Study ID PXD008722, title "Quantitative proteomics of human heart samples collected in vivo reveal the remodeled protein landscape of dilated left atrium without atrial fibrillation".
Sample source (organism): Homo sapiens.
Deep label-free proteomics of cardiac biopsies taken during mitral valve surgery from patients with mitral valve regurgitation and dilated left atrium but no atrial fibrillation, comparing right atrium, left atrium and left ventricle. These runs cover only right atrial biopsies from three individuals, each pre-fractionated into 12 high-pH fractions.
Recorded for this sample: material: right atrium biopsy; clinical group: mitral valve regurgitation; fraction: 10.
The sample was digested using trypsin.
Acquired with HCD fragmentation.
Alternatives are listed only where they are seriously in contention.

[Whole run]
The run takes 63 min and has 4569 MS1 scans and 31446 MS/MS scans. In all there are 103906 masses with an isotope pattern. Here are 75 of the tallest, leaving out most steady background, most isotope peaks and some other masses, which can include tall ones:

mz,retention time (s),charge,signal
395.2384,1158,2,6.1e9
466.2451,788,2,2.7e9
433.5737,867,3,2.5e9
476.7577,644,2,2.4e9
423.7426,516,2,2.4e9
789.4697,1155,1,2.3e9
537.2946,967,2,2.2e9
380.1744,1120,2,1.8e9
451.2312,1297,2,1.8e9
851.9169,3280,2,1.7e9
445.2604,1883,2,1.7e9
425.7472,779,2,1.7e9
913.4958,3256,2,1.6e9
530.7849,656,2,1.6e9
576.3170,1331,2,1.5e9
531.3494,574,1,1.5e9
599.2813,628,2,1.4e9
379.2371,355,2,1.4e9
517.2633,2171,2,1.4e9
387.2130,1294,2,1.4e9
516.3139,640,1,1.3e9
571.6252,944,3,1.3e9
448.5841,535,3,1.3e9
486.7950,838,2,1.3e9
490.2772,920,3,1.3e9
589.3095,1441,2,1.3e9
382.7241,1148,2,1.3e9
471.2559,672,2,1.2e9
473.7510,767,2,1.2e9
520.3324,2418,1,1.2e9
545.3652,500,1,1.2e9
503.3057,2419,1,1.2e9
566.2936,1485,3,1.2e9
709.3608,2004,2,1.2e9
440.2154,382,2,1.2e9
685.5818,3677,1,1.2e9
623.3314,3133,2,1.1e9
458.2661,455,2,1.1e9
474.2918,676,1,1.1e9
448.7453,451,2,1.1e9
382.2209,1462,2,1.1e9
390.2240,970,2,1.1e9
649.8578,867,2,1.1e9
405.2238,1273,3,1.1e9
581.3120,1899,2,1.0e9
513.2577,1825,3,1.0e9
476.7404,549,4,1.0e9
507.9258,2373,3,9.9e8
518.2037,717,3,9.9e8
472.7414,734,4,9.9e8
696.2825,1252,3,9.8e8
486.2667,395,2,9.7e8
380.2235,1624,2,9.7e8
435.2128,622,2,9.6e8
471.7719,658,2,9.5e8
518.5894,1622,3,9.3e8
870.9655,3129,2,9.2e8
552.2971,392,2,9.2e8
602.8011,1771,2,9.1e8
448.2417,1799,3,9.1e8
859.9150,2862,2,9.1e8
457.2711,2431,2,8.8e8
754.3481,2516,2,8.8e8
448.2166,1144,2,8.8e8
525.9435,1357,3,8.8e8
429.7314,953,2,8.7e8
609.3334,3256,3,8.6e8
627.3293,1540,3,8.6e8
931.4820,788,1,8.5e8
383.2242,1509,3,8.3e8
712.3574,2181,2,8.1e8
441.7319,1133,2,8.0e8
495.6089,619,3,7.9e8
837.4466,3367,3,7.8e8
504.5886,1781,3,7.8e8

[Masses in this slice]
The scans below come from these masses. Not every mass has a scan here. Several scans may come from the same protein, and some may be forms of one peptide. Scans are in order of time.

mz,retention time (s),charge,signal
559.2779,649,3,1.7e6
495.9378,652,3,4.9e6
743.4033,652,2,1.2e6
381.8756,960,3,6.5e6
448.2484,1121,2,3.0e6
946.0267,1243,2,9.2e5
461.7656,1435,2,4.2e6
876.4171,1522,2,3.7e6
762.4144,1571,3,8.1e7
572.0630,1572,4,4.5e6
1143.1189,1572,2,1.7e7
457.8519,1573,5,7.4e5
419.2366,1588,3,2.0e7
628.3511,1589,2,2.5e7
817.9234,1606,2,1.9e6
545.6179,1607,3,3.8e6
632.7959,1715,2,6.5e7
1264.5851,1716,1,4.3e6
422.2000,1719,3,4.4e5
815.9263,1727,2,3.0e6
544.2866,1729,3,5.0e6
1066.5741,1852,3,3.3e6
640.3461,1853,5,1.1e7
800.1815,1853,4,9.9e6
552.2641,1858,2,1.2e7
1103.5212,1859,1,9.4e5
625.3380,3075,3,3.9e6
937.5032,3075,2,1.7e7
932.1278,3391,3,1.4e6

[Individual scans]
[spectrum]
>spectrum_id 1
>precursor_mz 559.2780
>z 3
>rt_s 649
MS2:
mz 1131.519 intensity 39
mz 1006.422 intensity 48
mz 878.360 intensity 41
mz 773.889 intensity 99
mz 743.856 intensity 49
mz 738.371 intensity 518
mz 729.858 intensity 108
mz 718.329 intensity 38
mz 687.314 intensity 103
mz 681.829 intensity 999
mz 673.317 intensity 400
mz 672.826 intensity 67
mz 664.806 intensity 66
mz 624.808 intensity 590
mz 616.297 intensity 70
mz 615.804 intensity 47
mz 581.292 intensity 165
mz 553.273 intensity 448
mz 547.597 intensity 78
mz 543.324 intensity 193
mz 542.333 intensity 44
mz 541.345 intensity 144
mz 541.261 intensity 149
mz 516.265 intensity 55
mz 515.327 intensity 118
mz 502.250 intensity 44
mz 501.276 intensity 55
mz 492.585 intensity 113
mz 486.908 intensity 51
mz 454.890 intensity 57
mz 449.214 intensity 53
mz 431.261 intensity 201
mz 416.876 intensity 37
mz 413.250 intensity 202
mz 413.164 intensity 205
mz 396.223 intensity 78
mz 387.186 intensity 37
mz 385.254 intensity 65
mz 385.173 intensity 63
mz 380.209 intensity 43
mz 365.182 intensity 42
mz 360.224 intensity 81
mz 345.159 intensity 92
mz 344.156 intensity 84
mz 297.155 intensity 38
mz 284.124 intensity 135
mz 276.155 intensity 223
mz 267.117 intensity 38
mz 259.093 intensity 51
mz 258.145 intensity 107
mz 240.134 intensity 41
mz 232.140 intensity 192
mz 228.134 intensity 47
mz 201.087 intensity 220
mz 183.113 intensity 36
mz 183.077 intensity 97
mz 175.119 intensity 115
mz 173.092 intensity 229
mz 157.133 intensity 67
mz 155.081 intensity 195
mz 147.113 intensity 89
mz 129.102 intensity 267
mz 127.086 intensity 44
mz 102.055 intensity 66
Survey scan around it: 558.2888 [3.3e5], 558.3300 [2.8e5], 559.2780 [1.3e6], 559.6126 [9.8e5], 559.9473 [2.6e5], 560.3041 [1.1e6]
Assigned peaks: 175.119 is y1 +R; 232.140 is y2 +G; 380.209 is y6^2; 501.276 is y8^2 +NK; 581.292 is y9^2 +C[+57.0215]; 624.808 is y10^2 +S; 681.829 is y11^2 +N; 454.890 is y11^3; 738.371 is y12^2 +L; 492.585 is y12^3; 773.889 is y13^2 +A; 516.265 is y13^3; 201.087 is b2 +EA; 344.156 is y3-17; 615.804 is y10-18^2; 616.297 is y10-17^2; 672.826 is y11-18^2; 673.317 is y11-17^2; 729.858 is y12-17^2; 183.077 is b2-18; 102.055 is a1; 173.092 is a2; 553.273 is prec-18^3; 228.134 is int(LN)
ID: EALNSC[+57.0215]NKREIEGR 99%

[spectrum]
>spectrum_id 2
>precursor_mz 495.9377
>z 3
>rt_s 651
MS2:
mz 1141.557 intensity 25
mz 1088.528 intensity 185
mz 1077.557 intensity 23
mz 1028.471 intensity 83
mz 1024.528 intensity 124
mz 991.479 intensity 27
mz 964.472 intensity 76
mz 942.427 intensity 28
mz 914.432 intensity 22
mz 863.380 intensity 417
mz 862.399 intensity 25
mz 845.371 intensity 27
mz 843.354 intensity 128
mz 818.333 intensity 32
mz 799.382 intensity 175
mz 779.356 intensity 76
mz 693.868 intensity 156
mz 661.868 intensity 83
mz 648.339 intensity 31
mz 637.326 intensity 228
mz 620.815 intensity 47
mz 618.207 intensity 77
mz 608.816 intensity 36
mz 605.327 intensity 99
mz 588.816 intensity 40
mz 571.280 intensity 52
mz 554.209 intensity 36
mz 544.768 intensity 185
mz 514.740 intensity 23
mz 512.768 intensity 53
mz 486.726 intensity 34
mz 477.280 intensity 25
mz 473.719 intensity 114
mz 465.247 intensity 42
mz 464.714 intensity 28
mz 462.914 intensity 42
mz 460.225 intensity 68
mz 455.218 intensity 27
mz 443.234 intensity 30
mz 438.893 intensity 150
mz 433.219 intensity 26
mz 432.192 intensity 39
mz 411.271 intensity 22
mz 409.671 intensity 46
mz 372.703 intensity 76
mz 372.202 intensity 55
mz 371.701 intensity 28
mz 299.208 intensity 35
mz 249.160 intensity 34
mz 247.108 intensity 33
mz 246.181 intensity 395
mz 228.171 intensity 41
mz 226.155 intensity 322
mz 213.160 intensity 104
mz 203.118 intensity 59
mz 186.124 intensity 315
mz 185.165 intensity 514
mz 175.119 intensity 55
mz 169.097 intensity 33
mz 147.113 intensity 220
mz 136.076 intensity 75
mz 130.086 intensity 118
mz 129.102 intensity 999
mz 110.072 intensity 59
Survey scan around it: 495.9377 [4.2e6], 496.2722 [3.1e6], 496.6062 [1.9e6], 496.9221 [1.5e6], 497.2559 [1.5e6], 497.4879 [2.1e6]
Assigned peaks: 147.113 is y1 +K; 246.181 is y2 +V; 863.380 is y7; 432.192 is y7^2; 991.479 is y8 +K; 1088.528 is y9 +P; 544.768 is y9^2; 608.816 is y10^2 +K; 637.326 is y11^2 +G; 693.868 is y12^2 +L; 462.914 is y12^3; 213.160 is b2 +VL; 620.815 is b11^2; 129.102 is y1-18; 130.086 is y1-17; 228.171 is y2-18; 799.382 is y7-64; 845.371 is y7-18; 1024.528 is y9-64; 512.768 is y9-64^2; 605.327 is y11-64^2; 661.868 is y12-64^2; 185.165 is a2; 299.208 is int(LGK); 411.271 is int(GKPK); 618.207 is int(PEEM[+15.9949]N[+0.9840])
ID: VLGKPKPEEM[+15.9949]N[+0.9840]VK 95%

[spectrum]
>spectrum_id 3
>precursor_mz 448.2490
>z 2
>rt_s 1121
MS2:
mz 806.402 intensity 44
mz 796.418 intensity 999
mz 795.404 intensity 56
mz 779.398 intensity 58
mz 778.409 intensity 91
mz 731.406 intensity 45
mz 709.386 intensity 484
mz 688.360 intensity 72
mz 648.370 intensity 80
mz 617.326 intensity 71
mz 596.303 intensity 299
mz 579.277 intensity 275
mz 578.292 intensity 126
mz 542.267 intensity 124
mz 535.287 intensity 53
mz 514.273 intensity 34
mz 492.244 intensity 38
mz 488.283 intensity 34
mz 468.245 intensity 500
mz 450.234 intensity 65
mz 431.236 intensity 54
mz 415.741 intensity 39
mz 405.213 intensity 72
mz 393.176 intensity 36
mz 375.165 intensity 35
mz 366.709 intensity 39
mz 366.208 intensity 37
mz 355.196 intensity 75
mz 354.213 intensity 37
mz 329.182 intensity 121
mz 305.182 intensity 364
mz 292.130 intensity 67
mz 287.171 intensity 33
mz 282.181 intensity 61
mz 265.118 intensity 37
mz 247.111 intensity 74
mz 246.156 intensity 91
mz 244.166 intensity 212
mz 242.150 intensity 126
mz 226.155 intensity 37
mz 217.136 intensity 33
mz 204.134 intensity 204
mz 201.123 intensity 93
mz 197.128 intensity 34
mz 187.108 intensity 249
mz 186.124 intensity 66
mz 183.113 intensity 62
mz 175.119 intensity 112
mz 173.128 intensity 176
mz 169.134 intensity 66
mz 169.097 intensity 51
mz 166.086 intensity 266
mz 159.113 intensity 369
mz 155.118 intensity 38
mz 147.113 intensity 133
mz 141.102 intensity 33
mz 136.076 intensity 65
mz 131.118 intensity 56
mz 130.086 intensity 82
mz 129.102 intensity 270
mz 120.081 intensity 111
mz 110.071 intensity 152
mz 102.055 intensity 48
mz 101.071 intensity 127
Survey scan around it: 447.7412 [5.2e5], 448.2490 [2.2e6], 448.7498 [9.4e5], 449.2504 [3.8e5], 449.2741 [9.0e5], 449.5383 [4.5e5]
Assigned peaks: 147.113 is y1 +K; 204.134 is y2 +G; 305.182 is y3 +T; 468.245 is y4 +Y; 596.303 is y5 +Q; 709.386 is y6 +L; 355.196 is y6^2; 796.418 is y7 +S; 187.108 is b2 +VS; 129.102 is y1-18; 130.086 is y1-17; 186.124 is y2-18; 287.171 is y3-18; 450.234 is y4-18; 578.292 is y5-18; 579.277 is y5-17; 778.409 is y7-18; 779.398 is y7-17; 169.097 is b2-18; 282.181 is b3-18; 159.113 is a2; 173.128 is int(SL-28); 183.113 is int(SL-18); 201.123 is int(SL); 242.150 is int(LQ); 265.118 is int(YT); 292.130 is int(QY); 329.182 is int(SLQ); 375.165 is int(QYT-18); 393.176 is int(QYT); 405.213 is int(LQY); 492.244 is int(SLQY); 101.071 is Imm-Q; 136.076 is Imm-Y
ID: VSLQYTGK 99%

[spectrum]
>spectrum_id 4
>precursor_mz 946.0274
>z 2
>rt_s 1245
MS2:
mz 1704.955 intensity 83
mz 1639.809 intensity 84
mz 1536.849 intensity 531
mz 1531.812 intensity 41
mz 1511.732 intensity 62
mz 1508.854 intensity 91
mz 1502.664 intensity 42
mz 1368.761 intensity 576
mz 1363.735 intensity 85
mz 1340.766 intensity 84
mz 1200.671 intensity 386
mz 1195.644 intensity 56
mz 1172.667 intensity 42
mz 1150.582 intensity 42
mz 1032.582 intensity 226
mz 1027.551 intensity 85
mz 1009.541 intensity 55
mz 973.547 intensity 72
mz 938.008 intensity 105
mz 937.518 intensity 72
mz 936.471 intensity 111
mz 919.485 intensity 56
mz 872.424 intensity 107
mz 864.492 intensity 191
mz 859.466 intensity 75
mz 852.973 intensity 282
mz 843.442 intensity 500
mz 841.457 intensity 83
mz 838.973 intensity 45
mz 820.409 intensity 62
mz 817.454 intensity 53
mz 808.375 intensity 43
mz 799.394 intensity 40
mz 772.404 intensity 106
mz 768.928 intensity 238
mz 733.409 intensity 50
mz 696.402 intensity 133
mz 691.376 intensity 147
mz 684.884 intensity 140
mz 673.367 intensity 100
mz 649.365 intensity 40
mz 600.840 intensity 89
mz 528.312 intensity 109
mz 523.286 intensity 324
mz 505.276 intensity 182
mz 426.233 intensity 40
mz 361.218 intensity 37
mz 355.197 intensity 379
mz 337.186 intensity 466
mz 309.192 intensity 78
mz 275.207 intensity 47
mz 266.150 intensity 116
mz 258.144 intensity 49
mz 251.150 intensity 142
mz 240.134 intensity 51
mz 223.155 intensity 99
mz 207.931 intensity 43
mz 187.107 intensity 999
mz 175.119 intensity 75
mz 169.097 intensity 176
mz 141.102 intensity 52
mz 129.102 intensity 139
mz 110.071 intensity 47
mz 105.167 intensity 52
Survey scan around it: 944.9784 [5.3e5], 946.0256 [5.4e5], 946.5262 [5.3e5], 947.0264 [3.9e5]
Assigned peaks: 187.107 is y2 +PA; 355.197 is y4 +PA; 426.233 is y5 +A; 523.286 is y6 +P; 691.376 is y8 +PA; 859.466 is y10 +PA; 1027.551 is y12 +PA; 1195.644 is y14 +PA; 1363.735 is y16 +PA; 258.144 is b2 +KE; 528.312 is b5 +AAK; 696.402 is b7 +PA; 864.492 is b9 +PA; 1032.582 is b11 +PA; 1200.671 is b13 +PA; 600.840 is b13^2; 649.365 is b14^2 +P; 1368.761 is b15 +A; 684.884 is b15^2; 733.409 is b16^2 +P; 1536.849 is b17 +A; 768.928 is b17^2; 817.454 is b18^2 +P; 852.973 is b19^2 +A; 169.097 is y2-18; 337.186 is y4-18; 240.134 is b2-18; 1340.766 is a15; 1508.854 is a17; 937.518 is prec-17^2; 266.150 is int(PAP); 505.276 is int(PAPAPA)
ID: KEAAKPAPAPAPAPAPAPAPA 99%

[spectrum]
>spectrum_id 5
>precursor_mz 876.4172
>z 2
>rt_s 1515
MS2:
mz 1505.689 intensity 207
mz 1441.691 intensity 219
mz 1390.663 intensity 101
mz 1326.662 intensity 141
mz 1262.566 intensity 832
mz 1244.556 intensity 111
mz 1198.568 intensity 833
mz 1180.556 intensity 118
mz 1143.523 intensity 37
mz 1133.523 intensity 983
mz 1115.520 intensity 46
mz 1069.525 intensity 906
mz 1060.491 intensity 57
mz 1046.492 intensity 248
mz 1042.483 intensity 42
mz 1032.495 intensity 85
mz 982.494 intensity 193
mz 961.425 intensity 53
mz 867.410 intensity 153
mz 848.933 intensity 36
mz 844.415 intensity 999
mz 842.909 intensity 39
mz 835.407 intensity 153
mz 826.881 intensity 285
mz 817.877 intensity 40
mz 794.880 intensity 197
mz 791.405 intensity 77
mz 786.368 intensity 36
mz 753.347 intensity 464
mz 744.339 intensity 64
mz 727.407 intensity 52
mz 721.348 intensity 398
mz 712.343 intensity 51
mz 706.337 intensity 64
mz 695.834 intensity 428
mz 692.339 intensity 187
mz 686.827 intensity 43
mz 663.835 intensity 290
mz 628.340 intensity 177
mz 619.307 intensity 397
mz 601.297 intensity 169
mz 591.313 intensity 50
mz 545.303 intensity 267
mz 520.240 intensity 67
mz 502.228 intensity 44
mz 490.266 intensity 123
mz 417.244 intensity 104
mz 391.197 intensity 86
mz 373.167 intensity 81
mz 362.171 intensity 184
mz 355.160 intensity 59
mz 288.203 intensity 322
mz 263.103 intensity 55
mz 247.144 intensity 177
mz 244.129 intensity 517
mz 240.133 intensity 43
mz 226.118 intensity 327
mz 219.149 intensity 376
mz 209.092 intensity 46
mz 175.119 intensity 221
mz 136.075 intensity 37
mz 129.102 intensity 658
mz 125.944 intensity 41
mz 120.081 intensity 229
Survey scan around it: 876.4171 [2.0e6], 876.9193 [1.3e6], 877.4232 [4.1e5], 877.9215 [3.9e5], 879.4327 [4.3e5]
Assigned peaks: 175.119 is y1 +R; 288.203 is y2 +L; 417.244 is y3 +E; 545.303 is y5 +GA; 692.339 is y6 +M[+15.9949]; 791.405 is y7 +V; 1046.492 is y10 +N[-17.0265]GT; 1133.523 is y11 +S; 1262.566 is y12 +E; 1390.663 is y13 +K; 695.834 is y13^2; 1505.689 is y14 +D; 753.347 is y14^2; 826.881 is y15^2 +F; 247.144 is b2 +VF; 362.171 is b3 +D; 490.266 is b4 +K; 619.307 is b5 +E; 706.337 is b6 +S; 961.425 is b9 +N[-17.0265]GT; 1060.491 is b10 +V; 628.340 is y6-64; 727.407 is y7-64; 982.494 is y10-64; 1069.525 is y11-64; 1115.520 is y11-18; 1198.568 is y12-64; 1244.556 is y12-18; 1326.662 is y13-64; 663.835 is y13-64^2; 686.827 is y13-18^2; 1441.691 is y14-64; 721.348 is y14-64^2; 744.339 is y14-18^2; 794.880 is y15-64^2; 817.877 is y15-18^2; 601.297 is b5-18; 1042.483 is b10-18; 1143.523 is b11-64; 219.149 is a2; 591.313 is a5; 1032.495 is a10; 844.415 is prec-64^2; 867.410 is prec-18^2; 244.129 is int(DK); 263.103 is int(FD); 355.160 is int(N[-17.0265]GTV); 391.197 is int(FDK); 520.240 is int(FDKE); 120.081 is Imm-F
ID: VFDKESN[-17.0265]GTVM[+15.9949]GAELR 70%

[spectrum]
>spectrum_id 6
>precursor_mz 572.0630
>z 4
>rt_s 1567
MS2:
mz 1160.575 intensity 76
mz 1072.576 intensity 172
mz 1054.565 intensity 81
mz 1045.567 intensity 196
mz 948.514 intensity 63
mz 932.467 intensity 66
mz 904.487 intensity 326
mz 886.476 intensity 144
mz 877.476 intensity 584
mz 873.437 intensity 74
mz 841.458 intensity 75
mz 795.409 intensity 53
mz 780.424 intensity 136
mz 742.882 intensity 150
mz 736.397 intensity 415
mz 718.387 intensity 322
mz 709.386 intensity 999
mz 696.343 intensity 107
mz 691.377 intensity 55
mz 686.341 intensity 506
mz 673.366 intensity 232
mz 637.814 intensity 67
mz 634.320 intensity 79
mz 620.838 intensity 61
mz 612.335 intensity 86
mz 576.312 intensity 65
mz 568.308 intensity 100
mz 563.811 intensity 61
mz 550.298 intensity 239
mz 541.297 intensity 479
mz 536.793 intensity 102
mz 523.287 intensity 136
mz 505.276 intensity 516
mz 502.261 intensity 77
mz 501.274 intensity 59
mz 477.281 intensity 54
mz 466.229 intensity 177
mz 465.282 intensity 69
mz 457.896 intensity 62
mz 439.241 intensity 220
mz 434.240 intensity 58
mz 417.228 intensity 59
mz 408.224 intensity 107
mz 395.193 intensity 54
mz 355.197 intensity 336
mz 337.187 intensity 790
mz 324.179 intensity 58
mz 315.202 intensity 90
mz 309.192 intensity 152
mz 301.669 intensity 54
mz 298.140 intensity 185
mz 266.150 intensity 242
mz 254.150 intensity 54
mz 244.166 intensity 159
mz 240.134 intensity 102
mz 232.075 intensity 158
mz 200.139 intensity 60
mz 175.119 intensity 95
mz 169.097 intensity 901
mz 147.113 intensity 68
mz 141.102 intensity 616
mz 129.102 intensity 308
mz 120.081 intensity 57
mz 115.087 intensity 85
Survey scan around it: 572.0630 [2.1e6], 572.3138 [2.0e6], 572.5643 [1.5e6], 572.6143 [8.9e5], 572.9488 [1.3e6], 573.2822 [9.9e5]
Assigned peaks: 147.113 is y1 +K; 244.166 is y2 +P; 315.202 is y3 +A; 541.297 is y5 +PE; 612.335 is y6 +A; 709.386 is y7 +P; 355.197 is y7^2; 780.424 is y8 +A; 877.476 is y9 +P; 439.241 is y9^2; 948.514 is y10 +A; 1045.567 is y11 +P; 523.287 is y11^2; 691.377 is y15^2; 568.308 is b6; 736.397 is b8 +PA; 417.228 is b9^2 +P; 904.487 is b10 +A; 501.274 is b11^2 +P; 1072.576 is b12 +A; 536.793 is b12^2; 620.838 is b14^2 +PA; 129.102 is y1-18; 240.134 is b5-18^2; 550.298 is b6-18; 324.179 is b7-18^2; 718.387 is b8-18; 408.224 is b9-18^2; 886.476 is b10-18; 1054.565 is b12-18; 576.312 is b13-18^2; 141.102 is int(PA-28); 169.097 is int(PA); 200.139 is int(AK); 266.150 is int(PAP); 298.140 is int(APE); 337.187 is int(PAPA); 395.193 is int(PAPE); 434.240 is int(PAPAP); 466.229 is int(PAPEA); 505.276 is int(PAPAPA)
ID: EAAKPAPAPAPAPAPAPAPAPEAPK 99%

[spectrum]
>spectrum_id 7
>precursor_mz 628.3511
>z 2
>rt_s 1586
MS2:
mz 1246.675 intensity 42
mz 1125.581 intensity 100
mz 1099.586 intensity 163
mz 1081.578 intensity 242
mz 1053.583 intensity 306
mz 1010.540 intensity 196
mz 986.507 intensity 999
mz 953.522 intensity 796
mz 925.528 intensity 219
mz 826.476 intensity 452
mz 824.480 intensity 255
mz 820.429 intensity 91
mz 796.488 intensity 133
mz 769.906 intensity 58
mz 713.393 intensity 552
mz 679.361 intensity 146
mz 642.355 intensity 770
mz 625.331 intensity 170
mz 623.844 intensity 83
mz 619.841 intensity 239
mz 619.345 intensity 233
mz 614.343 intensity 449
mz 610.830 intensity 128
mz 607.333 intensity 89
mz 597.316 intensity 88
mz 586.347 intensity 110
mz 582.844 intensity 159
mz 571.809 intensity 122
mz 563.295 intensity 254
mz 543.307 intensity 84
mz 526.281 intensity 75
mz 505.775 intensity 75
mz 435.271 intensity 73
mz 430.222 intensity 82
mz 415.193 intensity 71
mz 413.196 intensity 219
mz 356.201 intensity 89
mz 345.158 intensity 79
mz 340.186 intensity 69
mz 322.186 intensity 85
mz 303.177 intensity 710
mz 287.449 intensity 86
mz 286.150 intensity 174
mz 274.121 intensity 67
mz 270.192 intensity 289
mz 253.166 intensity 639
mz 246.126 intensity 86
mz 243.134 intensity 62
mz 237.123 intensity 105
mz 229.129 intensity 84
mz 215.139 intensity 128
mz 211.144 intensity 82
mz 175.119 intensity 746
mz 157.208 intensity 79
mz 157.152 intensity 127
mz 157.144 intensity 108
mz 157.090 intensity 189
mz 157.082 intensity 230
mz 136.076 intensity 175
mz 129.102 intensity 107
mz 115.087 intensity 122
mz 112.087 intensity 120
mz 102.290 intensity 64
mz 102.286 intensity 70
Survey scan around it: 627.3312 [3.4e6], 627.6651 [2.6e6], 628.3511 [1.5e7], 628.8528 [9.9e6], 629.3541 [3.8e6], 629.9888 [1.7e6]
Assigned peaks: 175.119 is y1 +R; 303.177 is y3 +GA; 642.355 is y6 +PLE; 713.393 is y7 +A; 826.476 is y8 +L; 986.507 is y9 +C[+57.0215]; 571.809 is y10^2 +R; 270.192 is b2 +LR; 430.222 is b3 +C[+57.0215]; 543.307 is b4 +L; 614.343 is b5 +A; 356.201 is b6^2 +P; 824.480 is b7 +L; 953.522 is b8 +E; 1010.540 is b9 +G; 505.775 is b9^2; 1081.578 is b10 +A; 229.129 is y2-17; 286.150 is y3-17; 415.193 is y4-17; 625.331 is y6-17; 1125.581 is y10-17; 563.295 is y10-17^2; 253.166 is b2-17; 413.196 is b3-17; 526.281 is b4-17; 597.316 is b5-17; 586.347 is a5; 796.488 is a7; 925.528 is a8; 1053.583 is a10; 619.345 is prec-18^2; 619.841 is prec-17^2; 211.144 is int(PL); 215.139 is int(LE-28); 243.134 is int(LE); 246.126 is int(C[+57.0215]L-28); 274.121 is int(C[+57.0215]L); 340.186 is int(PLE); 345.158 is int(C[+57.0215]LA); 112.087 is Imm-R-17
ID: LRC[+57.0215]LAPLEGAR 99%

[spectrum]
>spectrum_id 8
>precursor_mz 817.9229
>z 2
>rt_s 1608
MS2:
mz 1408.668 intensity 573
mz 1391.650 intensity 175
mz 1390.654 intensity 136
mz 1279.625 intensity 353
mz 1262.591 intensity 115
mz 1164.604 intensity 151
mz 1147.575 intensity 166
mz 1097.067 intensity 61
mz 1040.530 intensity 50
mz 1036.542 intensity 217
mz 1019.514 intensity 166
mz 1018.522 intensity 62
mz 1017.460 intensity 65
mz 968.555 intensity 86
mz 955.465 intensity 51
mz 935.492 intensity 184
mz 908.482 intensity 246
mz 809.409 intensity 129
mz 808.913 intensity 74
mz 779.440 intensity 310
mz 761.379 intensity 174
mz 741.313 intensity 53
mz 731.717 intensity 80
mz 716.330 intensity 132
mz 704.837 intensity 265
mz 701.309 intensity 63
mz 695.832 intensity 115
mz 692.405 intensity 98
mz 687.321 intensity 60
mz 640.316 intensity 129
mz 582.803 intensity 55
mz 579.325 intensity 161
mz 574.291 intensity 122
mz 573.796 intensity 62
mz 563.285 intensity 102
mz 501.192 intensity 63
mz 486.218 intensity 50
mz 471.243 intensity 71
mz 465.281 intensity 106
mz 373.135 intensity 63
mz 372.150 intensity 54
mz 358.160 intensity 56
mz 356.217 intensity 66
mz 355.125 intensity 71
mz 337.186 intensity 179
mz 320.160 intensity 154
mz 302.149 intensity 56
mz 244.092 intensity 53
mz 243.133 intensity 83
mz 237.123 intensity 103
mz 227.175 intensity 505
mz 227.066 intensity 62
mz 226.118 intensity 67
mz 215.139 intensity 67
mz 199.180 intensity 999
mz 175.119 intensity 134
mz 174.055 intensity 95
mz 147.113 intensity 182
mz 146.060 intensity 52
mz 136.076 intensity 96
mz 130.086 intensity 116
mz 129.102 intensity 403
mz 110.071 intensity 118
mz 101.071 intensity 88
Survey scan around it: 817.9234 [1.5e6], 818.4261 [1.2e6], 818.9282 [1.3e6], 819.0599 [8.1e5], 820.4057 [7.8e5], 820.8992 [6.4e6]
Assigned peaks: 147.113 is y1 +K; 337.186 is y2 +W[+3.9949]; 465.281 is y3 +K; 579.325 is y4 +N; 692.405 is y5 +L; 779.440 is y6 +S; 908.482 is y7 +E; 1036.542 is y8 +Q; 1164.604 is y9 +Q; 582.803 is y9^2; 1279.625 is y10 +D; 640.316 is y10^2; 1408.668 is y11 +E; 704.837 is y11^2; 761.379 is y12^2 +I; 227.175 is b2 +II; 356.217 is b3 +E; 471.243 is b4 +D; 129.102 is y1-18; 130.086 is y1-17; 320.160 is y2-17; 1018.522 is y8-18; 1019.514 is y8-17; 1147.575 is y9-17; 573.796 is y9-18^2; 574.291 is y9-17^2; 1262.591 is y10-17; 1390.654 is y11-18; 1391.650 is y11-17; 695.832 is y11-18^2; 199.180 is a2; 808.913 is prec-18^2; 809.409 is prec-17^2; 215.139 is int(IE-28); 243.133 is int(IE); 244.092 is int(DQ); 355.125 is int(EDQ-18); 358.160 is int(IED); 372.150 is int(DQQ); 373.135 is int(EDQ); 486.218 is int(IEDQ); 501.192 is int(EDQQ); 101.071 is Imm-Q
ID: IIEDQQESLNKW[+3.9949]K 90%

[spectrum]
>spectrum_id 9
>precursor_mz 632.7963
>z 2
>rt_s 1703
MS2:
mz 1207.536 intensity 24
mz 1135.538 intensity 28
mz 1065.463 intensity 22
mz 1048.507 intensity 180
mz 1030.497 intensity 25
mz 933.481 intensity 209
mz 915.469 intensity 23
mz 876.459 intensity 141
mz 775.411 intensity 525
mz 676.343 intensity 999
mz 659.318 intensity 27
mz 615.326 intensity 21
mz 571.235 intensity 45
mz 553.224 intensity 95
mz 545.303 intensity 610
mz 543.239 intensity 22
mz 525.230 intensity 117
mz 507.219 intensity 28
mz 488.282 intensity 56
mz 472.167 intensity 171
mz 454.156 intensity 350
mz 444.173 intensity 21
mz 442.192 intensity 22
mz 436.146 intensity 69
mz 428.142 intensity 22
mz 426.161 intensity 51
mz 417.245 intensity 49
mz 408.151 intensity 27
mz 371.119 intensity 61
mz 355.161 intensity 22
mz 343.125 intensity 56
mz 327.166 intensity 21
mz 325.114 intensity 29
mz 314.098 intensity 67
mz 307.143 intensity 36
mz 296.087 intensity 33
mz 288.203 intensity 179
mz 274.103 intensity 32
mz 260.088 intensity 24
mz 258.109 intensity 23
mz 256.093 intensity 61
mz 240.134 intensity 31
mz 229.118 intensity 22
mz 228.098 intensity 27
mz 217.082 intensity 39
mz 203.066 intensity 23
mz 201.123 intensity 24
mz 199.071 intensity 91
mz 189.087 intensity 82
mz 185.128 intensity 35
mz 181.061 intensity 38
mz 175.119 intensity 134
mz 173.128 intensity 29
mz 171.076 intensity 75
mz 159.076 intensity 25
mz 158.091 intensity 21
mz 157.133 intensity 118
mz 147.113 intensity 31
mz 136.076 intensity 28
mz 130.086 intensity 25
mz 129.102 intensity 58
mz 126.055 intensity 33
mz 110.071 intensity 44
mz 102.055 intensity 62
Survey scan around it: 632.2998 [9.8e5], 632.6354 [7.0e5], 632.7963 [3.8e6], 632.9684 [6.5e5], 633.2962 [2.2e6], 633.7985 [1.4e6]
Assigned peaks: 175.119 is y1 +R; 288.203 is y2 +L; 417.245 is y3 +E; 488.282 is y4 +A; 545.303 is y5 +G; 676.343 is y6 +M; 775.411 is y7 +V; 876.459 is y8 +T; 933.481 is y9 +G; 1048.507 is y10 +N[+0.9840]; 1135.538 is y11 +S; 217.082 is b2 +ES; 158.091 is y1-17; 659.318 is y6-17; 915.469 is y9-18; 1030.497 is y10-18; 199.071 is b2-18; 314.098 is b3-18; 371.119 is b4-18; 472.167 is b5-18; 571.235 is b6-18; 102.055 is a1; 189.087 is a2; 159.076 is int(GT); 173.128 is int(TV-28); 201.123 is int(TV); 203.066 is int(SN[+0.9840]); 256.093 is int(N[+0.9840]GT-18); 258.109 is int(GAE); 260.088 is int(SN[+0.9840]G); 274.103 is int(N[+0.9840]GT)
ID: ESN[+0.9840]GTVMGAELR 99%

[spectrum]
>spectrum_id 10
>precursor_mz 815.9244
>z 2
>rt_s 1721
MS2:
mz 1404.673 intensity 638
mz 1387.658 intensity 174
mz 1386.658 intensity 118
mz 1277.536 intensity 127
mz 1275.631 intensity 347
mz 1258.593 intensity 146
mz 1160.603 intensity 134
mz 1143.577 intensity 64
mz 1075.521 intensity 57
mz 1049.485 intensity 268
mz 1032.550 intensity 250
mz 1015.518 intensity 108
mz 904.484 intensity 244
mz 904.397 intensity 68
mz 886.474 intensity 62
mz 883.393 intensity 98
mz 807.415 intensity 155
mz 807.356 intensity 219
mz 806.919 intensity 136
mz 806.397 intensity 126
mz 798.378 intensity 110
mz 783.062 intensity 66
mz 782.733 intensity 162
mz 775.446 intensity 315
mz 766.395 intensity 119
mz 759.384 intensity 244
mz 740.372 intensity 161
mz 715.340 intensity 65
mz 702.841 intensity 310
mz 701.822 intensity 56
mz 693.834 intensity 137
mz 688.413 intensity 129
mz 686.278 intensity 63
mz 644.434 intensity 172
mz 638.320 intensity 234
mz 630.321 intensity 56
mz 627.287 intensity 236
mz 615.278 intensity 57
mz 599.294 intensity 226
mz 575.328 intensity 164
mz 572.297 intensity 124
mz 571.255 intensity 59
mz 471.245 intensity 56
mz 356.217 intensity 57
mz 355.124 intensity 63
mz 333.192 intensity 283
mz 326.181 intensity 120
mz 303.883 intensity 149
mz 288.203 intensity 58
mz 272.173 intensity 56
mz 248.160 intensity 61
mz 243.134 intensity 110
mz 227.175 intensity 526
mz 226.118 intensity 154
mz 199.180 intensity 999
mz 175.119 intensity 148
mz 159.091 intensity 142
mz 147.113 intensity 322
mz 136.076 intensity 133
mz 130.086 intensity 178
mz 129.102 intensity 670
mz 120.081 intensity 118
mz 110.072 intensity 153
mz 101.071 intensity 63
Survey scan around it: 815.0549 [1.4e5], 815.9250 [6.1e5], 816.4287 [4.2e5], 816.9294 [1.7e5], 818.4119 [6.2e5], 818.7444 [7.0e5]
Against scan 8, the neutral mass is about 4.00 Da lighter. The peaks in common include scan 8's b2, b3, b4 and y1. Shifted by that mass: scan 8's y2 to 333.192, y4 to 575.328, y5 to 688.413, y6 to 775.446, y7 to 904.484.
Assigned peaks: 147.113 is y1 +K; 333.192 is y2 +W; 575.328 is y4 +NK; 688.413 is y5 +L; 775.446 is y6 +S; 904.484 is y7 +E; 1032.550 is y8 +Q; 1160.603 is y9 +Q; 1275.631 is y10 +D; 638.320 is y10^2; 1404.673 is y11 +E; 702.841 is y11^2; 759.384 is y12^2 +I; 227.175 is b2 +II; 356.217 is b3 +E; 471.245 is b4 +D; 129.102 is y1-18; 130.086 is y1-17; 886.474 is y7-18; 1015.518 is y8-17; 1143.577 is y9-17; 572.297 is y9-17^2; 1386.658 is y11-18; 1387.658 is y11-17; 693.834 is y11-18^2; 199.180 is a2; 806.919 is prec-18^2; 807.415 is prec-17^2; 243.134 is int(IE); 101.071 is Imm-Q; 159.091 is Imm-W
ID: IIEDQQESLNKWK 99%

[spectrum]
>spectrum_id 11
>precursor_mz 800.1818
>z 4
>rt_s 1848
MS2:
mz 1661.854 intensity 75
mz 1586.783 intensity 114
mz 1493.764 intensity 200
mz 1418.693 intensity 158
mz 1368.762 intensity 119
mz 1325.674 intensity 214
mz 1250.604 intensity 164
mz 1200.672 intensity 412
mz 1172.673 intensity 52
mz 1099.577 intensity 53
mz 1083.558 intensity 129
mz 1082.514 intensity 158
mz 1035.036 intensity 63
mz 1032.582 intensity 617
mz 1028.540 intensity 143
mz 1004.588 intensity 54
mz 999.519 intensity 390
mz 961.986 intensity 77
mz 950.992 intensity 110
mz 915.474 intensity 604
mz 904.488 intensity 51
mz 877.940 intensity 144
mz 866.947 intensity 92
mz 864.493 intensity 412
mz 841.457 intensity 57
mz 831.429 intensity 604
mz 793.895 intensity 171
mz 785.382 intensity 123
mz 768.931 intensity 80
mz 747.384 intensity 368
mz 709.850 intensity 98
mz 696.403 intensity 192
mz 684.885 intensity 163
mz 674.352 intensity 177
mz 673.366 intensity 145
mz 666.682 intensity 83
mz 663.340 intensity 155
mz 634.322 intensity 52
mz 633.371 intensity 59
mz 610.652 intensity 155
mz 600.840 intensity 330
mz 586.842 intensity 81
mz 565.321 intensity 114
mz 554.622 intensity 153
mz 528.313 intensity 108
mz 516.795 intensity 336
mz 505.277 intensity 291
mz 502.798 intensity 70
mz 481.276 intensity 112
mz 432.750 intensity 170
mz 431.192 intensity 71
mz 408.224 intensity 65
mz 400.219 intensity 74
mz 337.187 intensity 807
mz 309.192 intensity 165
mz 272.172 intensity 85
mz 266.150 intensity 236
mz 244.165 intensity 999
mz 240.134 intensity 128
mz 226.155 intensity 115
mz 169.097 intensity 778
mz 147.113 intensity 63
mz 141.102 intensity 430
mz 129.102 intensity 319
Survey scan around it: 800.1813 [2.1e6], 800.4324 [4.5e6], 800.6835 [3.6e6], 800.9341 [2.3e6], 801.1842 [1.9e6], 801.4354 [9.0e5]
Compared with scan 4, the neutral mass is about 1306.66 Da heavier. Recurring here: scan 4's b7, b9, b11, b13, b13^2, b15, b15^2 and b17^2. Moved by the same mass: that scan's y2 to 1493.764 (y14 here), y4 to 1661.854 (y16 here).
Assigned peaks: 147.113 is y1 +K; 244.165 is y2 +P; 674.352 is y6; 1028.540 is y9 +PKE; 1099.577 is y10 +A; 1325.674 is y12 +PE; 663.340 is y12^2; 1493.764 is y14 +PA; 747.384 is y14^2; 1661.854 is y16 +PA; 831.429 is y16^2; 554.622 is y16^3; 866.947 is y17^2 +A; 915.474 is y18^2 +P; 610.652 is y18^3; 950.992 is y19^2 +A; 999.519 is y20^2 +P; 666.682 is y20^3; 1035.036 is y21^2 +A; 1083.558 is y22^2 +P; 400.219 is b4; 528.313 is b5 +K; 696.403 is b7 +PA; 864.493 is b9 +PA; 432.750 is b9^2; 481.276 is b10^2 +P; 1032.582 is b11 +A; 516.795 is b11^2; 565.321 is b12^2 +P; 1200.672 is b13 +A; 600.840 is b13^2; 1368.762 is b15 +PA; 684.885 is b15^2; 768.931 is b17^2 +PA; 129.102 is y1-18; 226.155 is y2-18; 785.382 is y7-18; 240.134 is b2-18; 1004.588 is a11; 1172.673 is a13; 141.102 is int(PA-28); 169.097 is int(PA); 266.150 is int(PAP); 337.187 is int(PAPA); 431.192 is int(PAFD); 505.277 is int(PAPAPA)
ID: KEAAKPAPAPAPAPAPAPAPAPEAPKEPAFDPK 99%

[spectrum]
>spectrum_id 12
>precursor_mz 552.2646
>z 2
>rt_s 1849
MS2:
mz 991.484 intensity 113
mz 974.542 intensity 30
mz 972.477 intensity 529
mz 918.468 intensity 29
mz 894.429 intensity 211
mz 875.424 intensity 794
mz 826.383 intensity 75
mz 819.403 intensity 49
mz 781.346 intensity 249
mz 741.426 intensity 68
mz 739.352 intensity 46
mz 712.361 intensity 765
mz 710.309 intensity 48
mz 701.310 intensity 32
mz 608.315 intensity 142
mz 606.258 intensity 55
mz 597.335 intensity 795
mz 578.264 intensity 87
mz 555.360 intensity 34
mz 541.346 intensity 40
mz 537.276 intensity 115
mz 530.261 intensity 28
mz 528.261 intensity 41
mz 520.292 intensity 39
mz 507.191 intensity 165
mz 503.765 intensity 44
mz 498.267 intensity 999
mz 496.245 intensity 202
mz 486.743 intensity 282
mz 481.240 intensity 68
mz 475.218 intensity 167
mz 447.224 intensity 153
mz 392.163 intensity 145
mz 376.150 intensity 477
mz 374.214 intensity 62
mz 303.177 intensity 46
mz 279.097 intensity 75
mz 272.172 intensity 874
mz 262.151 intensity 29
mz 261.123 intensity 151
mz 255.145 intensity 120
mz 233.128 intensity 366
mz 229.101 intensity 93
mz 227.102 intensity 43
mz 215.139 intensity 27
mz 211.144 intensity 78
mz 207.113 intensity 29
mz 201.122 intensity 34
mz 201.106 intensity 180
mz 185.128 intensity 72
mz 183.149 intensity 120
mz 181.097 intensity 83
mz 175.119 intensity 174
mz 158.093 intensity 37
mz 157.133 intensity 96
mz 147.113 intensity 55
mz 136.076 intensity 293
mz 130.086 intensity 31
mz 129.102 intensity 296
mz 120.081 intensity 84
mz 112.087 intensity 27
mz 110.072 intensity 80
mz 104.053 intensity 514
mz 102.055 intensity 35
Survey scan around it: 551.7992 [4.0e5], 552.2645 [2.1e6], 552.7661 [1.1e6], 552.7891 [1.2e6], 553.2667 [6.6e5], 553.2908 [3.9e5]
Assigned peaks: 175.119 is y1 +R; 272.172 is y2 +P; 498.267 is y4 +PE; 597.335 is y5 +V; 712.361 is y6 +D; 875.424 is y7 +Y; 972.477 is y8 +P; 486.743 is y8^2; 229.101 is b2 +MP; 392.163 is b3 +Y; 507.191 is b4 +D; 606.258 is b5 +V; 158.093 is y1-17; 255.145 is y2-17; 481.240 is y4-17; 201.106 is a2; 578.264 is a5; 227.102 is int(PE); 233.128 is int(PY-28); 261.123 is int(PY); 279.097 is int(YD); 376.150 is int(PYD); 475.218 is int(PYDV); 701.310 is int(PYDVPE); 102.055 is Imm-E; 104.053 is Imm-M; 112.087 is Imm-R-17; 136.076 is Imm-Y
ID: MPYDVPEPR 99%

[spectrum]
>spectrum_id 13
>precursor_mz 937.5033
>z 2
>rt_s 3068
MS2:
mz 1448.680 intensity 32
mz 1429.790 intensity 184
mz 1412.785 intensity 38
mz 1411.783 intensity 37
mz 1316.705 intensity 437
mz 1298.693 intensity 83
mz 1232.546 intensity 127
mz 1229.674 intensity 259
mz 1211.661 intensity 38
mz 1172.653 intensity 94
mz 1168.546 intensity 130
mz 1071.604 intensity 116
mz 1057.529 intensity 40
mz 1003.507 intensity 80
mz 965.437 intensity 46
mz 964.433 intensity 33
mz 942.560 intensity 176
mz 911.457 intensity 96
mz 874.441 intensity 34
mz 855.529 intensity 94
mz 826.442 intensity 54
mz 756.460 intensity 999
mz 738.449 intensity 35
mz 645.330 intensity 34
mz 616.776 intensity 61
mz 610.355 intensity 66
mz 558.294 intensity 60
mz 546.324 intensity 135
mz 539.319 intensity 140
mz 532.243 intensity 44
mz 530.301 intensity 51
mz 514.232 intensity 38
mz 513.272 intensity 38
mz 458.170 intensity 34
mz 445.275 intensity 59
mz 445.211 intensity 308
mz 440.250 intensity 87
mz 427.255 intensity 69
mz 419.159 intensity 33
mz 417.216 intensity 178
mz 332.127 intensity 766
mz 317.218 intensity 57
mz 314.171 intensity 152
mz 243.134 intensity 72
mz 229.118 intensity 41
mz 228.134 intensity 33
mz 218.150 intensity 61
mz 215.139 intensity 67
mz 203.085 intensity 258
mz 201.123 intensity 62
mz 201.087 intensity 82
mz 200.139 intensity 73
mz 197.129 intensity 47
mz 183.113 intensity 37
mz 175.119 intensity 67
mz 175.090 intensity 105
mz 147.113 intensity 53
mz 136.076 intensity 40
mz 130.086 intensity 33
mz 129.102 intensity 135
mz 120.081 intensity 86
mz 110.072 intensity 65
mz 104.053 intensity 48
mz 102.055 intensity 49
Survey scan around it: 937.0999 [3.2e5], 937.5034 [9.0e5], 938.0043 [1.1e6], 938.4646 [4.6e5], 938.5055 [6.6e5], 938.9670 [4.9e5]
Assigned peaks: 147.113 is y1 +K; 218.150 is y2 +A; 317.218 is y3 +V; 445.275 is y4 +Q; 546.324 is y5 +T; 756.460 is y7 +PL; 855.529 is y8 +V; 942.560 is y9 +S; 1071.604 is y10 +E; 1172.653 is y11 +T; 1229.674 is y12 +G; 1316.705 is y13 +S; 1429.790 is y14 +L; 203.085 is b2 +MA; 332.127 is b3 +E; 445.211 is b4 +I; 558.294 is b5 +L; 645.330 is b6 +S; 129.102 is y1-18; 130.086 is y1-17; 200.139 is y2-18; 201.123 is y2-17; 738.449 is y7-18; 1211.661 is y12-18; 1298.693 is y13-18; 1411.783 is y14-18; 175.090 is a2; 417.216 is a4; 530.301 is a5; 197.129 is int(VP); 201.087 is int(AE); 215.139 is int(LT); 228.134 is int(QV); 243.134 is int(EI); 314.171 is int(AEI); 427.255 is int(AEIL); 440.250 is int(PLTQ); 539.319 is int(PLTQV); 610.355 is int(PLTQVA); 102.055 is Imm-E; 104.053 is Imm-M; 1412.785 is y14-18 M+1
ID: MAEILSGTESVPLTQVAK 99%

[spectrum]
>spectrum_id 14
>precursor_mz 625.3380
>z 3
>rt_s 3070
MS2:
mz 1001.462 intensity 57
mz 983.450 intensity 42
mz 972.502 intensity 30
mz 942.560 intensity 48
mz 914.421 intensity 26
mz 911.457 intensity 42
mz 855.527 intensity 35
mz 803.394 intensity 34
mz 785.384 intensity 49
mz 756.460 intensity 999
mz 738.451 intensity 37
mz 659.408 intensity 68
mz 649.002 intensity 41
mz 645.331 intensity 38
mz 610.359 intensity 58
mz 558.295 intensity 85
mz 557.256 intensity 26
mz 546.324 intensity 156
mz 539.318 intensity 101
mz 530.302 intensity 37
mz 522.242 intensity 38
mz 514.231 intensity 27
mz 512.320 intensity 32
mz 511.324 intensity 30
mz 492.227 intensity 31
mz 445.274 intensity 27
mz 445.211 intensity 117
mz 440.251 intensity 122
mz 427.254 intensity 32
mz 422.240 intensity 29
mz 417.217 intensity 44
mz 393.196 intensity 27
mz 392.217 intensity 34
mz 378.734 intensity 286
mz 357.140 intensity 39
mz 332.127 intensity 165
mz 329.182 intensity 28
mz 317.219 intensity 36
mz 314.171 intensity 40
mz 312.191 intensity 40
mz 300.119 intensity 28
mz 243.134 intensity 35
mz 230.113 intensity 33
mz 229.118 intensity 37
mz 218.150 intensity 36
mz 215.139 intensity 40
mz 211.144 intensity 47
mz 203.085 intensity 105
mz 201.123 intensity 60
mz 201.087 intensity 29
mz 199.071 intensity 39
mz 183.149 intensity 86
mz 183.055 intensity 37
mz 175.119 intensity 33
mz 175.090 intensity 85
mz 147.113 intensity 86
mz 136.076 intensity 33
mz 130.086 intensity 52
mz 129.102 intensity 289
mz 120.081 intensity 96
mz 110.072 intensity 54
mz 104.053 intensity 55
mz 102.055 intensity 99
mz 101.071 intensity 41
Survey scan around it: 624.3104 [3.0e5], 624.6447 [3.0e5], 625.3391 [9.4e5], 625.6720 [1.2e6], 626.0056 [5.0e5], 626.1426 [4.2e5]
The same neutral mass as scan 13, in a different charge state and at about the same time. Shared peaks include that scan's y1, y2, y3, y4, y5, y7, y8 and y9.
Assigned peaks: 147.113 is y1 +K; 218.150 is y2 +A; 317.219 is y3 +V; 445.274 is y4 +Q; 546.324 is y5 +T; 659.408 is y6 +L; 756.460 is y7 +P; 378.734 is y7^2; 855.527 is y8 +V; 942.560 is y9 +S; 203.085 is b2 +MA; 332.127 is b3 +E; 445.211 is b4 +I; 558.295 is b5 +L; 645.331 is b6 +S; 803.394 is b8 +GT; 129.102 is y1-18; 130.086 is y1-17; 201.123 is y2-17; 738.451 is y7-18; 785.384 is b8-18; 914.421 is b9-18; 1001.462 is b10-18; 175.090 is a2; 417.217 is a4; 530.302 is a5; 183.149 is int(PL-28); 201.087 is int(AE); 211.144 is int(PL); 215.139 is int(LT); 230.113 is int(TQ); 243.134 is int(EI); 312.191 is int(PLT); 314.171 is int(AEI); 329.182 is int(TQV); 427.254 is int(AEIL); 440.251 is int(PLTQ); 539.318 is int(PLTQV); 610.359 is int(PLTQVA); 101.071 is Imm-Q; 102.055 is Imm-E; 104.053 is Imm-M
ID: MAEILSGTESVPLTQVAK 99%

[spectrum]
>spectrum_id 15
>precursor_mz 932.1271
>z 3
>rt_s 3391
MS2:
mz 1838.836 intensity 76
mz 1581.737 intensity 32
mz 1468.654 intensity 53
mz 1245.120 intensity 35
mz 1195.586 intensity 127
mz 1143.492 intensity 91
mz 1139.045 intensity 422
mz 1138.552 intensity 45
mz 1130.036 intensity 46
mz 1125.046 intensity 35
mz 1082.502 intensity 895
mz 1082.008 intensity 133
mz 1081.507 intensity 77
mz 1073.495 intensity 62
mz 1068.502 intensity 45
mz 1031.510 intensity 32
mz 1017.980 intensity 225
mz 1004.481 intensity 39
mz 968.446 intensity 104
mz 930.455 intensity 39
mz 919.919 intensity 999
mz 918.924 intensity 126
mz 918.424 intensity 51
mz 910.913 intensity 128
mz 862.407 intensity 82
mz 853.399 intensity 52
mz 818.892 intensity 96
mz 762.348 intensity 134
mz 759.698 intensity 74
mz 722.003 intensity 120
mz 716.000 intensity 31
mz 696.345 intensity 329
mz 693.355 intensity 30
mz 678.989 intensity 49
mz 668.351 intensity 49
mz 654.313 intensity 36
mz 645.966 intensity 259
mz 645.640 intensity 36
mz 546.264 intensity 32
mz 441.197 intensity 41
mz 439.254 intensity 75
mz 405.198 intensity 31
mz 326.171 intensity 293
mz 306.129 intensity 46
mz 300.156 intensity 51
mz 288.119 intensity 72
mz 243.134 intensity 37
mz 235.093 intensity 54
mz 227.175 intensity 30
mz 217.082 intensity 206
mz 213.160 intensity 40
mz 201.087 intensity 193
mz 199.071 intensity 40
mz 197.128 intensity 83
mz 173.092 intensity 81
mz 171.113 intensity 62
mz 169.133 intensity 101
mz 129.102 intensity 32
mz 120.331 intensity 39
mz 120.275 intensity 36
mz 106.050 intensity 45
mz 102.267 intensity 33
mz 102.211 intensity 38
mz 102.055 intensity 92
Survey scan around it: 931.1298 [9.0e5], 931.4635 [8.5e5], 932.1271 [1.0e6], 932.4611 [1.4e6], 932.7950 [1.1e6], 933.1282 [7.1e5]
Assigned peaks: 106.050 is y1 +S; 235.093 is y2 +E; 306.129 is y3 +A; 405.198 is y4 +V; 696.345 is b5; 930.455 is b7 +PH; 1031.510 is b8 +T; 654.313 is b10^2 +FE; 762.348 is b12^2 +SE; 818.892 is b13^2 +L; 862.407 is b14^2 +S; 1838.836 is b15 +D; 919.919 is b15^2; 968.446 is b16^2 +P; 1017.980 is b17^2 +V; 1082.502 is b18^2 +E; 1139.045 is b19^2 +L; 1195.586 is b20^2 +L; 1245.120 is b21^2 +V; 217.082 is y2-18; 288.119 is y3-18; 853.399 is b14-18^2; 910.913 is b15-18^2; 1073.495 is b18-18^2; 1130.036 is b19-18^2; 668.351 is a5; 169.133 is int(VP-28); 171.113 is int(VA); 173.092 is int(AE-28); 197.128 is int(VP); 201.087 is int(AE); 213.160 is int(LV); 227.175 is int(LL); 243.134 is int(EL); 300.156 is int(VAE); 326.171 is int(PVE); 439.254 is int(PVEL); 441.197 is int(DPVE); 102.055 is Imm-E
ID: YRSW[+3.9949]VPHTFESELSDPVELLVAES 85%

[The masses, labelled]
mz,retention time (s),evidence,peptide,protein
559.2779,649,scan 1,EALNSC[+57.0215]NKREIEGR,NCL
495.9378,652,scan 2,VLGKPKPEEM[+15.9949]N[+0.9840]VK,MYL4
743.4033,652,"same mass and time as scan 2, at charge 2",VLGKPKPEEM[+15.9949]N[+0.9840]VK,MYL4
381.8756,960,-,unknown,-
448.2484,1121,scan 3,VSLQYTGK,TTN
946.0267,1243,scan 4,KEAAKPAPAPAPAPAPAPAPA,MYL4
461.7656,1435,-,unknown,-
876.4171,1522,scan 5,VFDKESN[-17.0265]GTVM[+15.9949]GAELR (uncertain),"MYL4, if the peptide is right"
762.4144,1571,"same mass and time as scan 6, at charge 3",EAAKPAPAPAPAPAPAPAPAPEAPK,MYL4
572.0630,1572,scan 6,EAAKPAPAPAPAPAPAPAPAPEAPK,MYL4
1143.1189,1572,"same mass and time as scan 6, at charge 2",EAAKPAPAPAPAPAPAPAPAPEAPK,MYL4
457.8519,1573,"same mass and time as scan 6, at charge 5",EAAKPAPAPAPAPAPAPAPAPEAPK,MYL4
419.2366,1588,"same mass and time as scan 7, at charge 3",LRC[+57.0215]LAPLEGAR,A1BG
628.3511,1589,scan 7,LRC[+57.0215]LAPLEGAR,A1BG
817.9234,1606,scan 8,IIEDQQESLNKW[+3.9949]K,SSB
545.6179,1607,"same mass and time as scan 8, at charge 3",IIEDQQESLNKW[+3.9949]K,SSB
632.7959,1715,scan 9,ESN[+0.9840]GTVMGAELR,MYL4
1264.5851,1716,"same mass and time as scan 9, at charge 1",ESN[+0.9840]GTVMGAELR,MYL4
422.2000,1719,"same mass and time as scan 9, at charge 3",ESN[+0.9840]GTVMGAELR,MYL4
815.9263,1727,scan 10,IIEDQQESLNKWK,SSB
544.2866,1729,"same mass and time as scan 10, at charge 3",IIEDQQESLNKWK,SSB
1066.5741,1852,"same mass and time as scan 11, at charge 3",KEAAKPAPAPAPAPAPAPAPAPEAPKEPAFDPK,MYL4
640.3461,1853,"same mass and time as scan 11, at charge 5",KEAAKPAPAPAPAPAPAPAPAPEAPKEPAFDPK,MYL4
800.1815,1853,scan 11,KEAAKPAPAPAPAPAPAPAPAPEAPKEPAFDPK,MYL4
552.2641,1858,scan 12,MPYDVPEPR,TTN
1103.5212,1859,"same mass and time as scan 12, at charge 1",MPYDVPEPR,TTN
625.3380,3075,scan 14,MAEILSGTESVPLTQVAK,TTN
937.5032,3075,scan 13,MAEILSGTESVPLTQVAK,TTN
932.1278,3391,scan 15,YRSW[+3.9949]VPHTFESELSDPVELLVAES,A1BG

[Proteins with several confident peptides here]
- Scans 2, 4, 6, 9 and 11: 5 peptides of Myosin light chain 4 (MYL4, P12829). These scans cover residues 10-42, 97-109 and 145-156 of its 197 residues. Scan 5 may belong here too.
- Scans 3, 12, 13 and 14: 3 peptides of Titin (TTN, Q8WZ42). These scans cover residues 30021-30028, 32842-32859 and 32897-32905 of its 34350 residues.
- Scans 7 and 15: 2 peptides of Alpha-1B-glycoprotein (A1BG, P04217). These scans cover residues 323-333 and 472-495 of its 495 residues.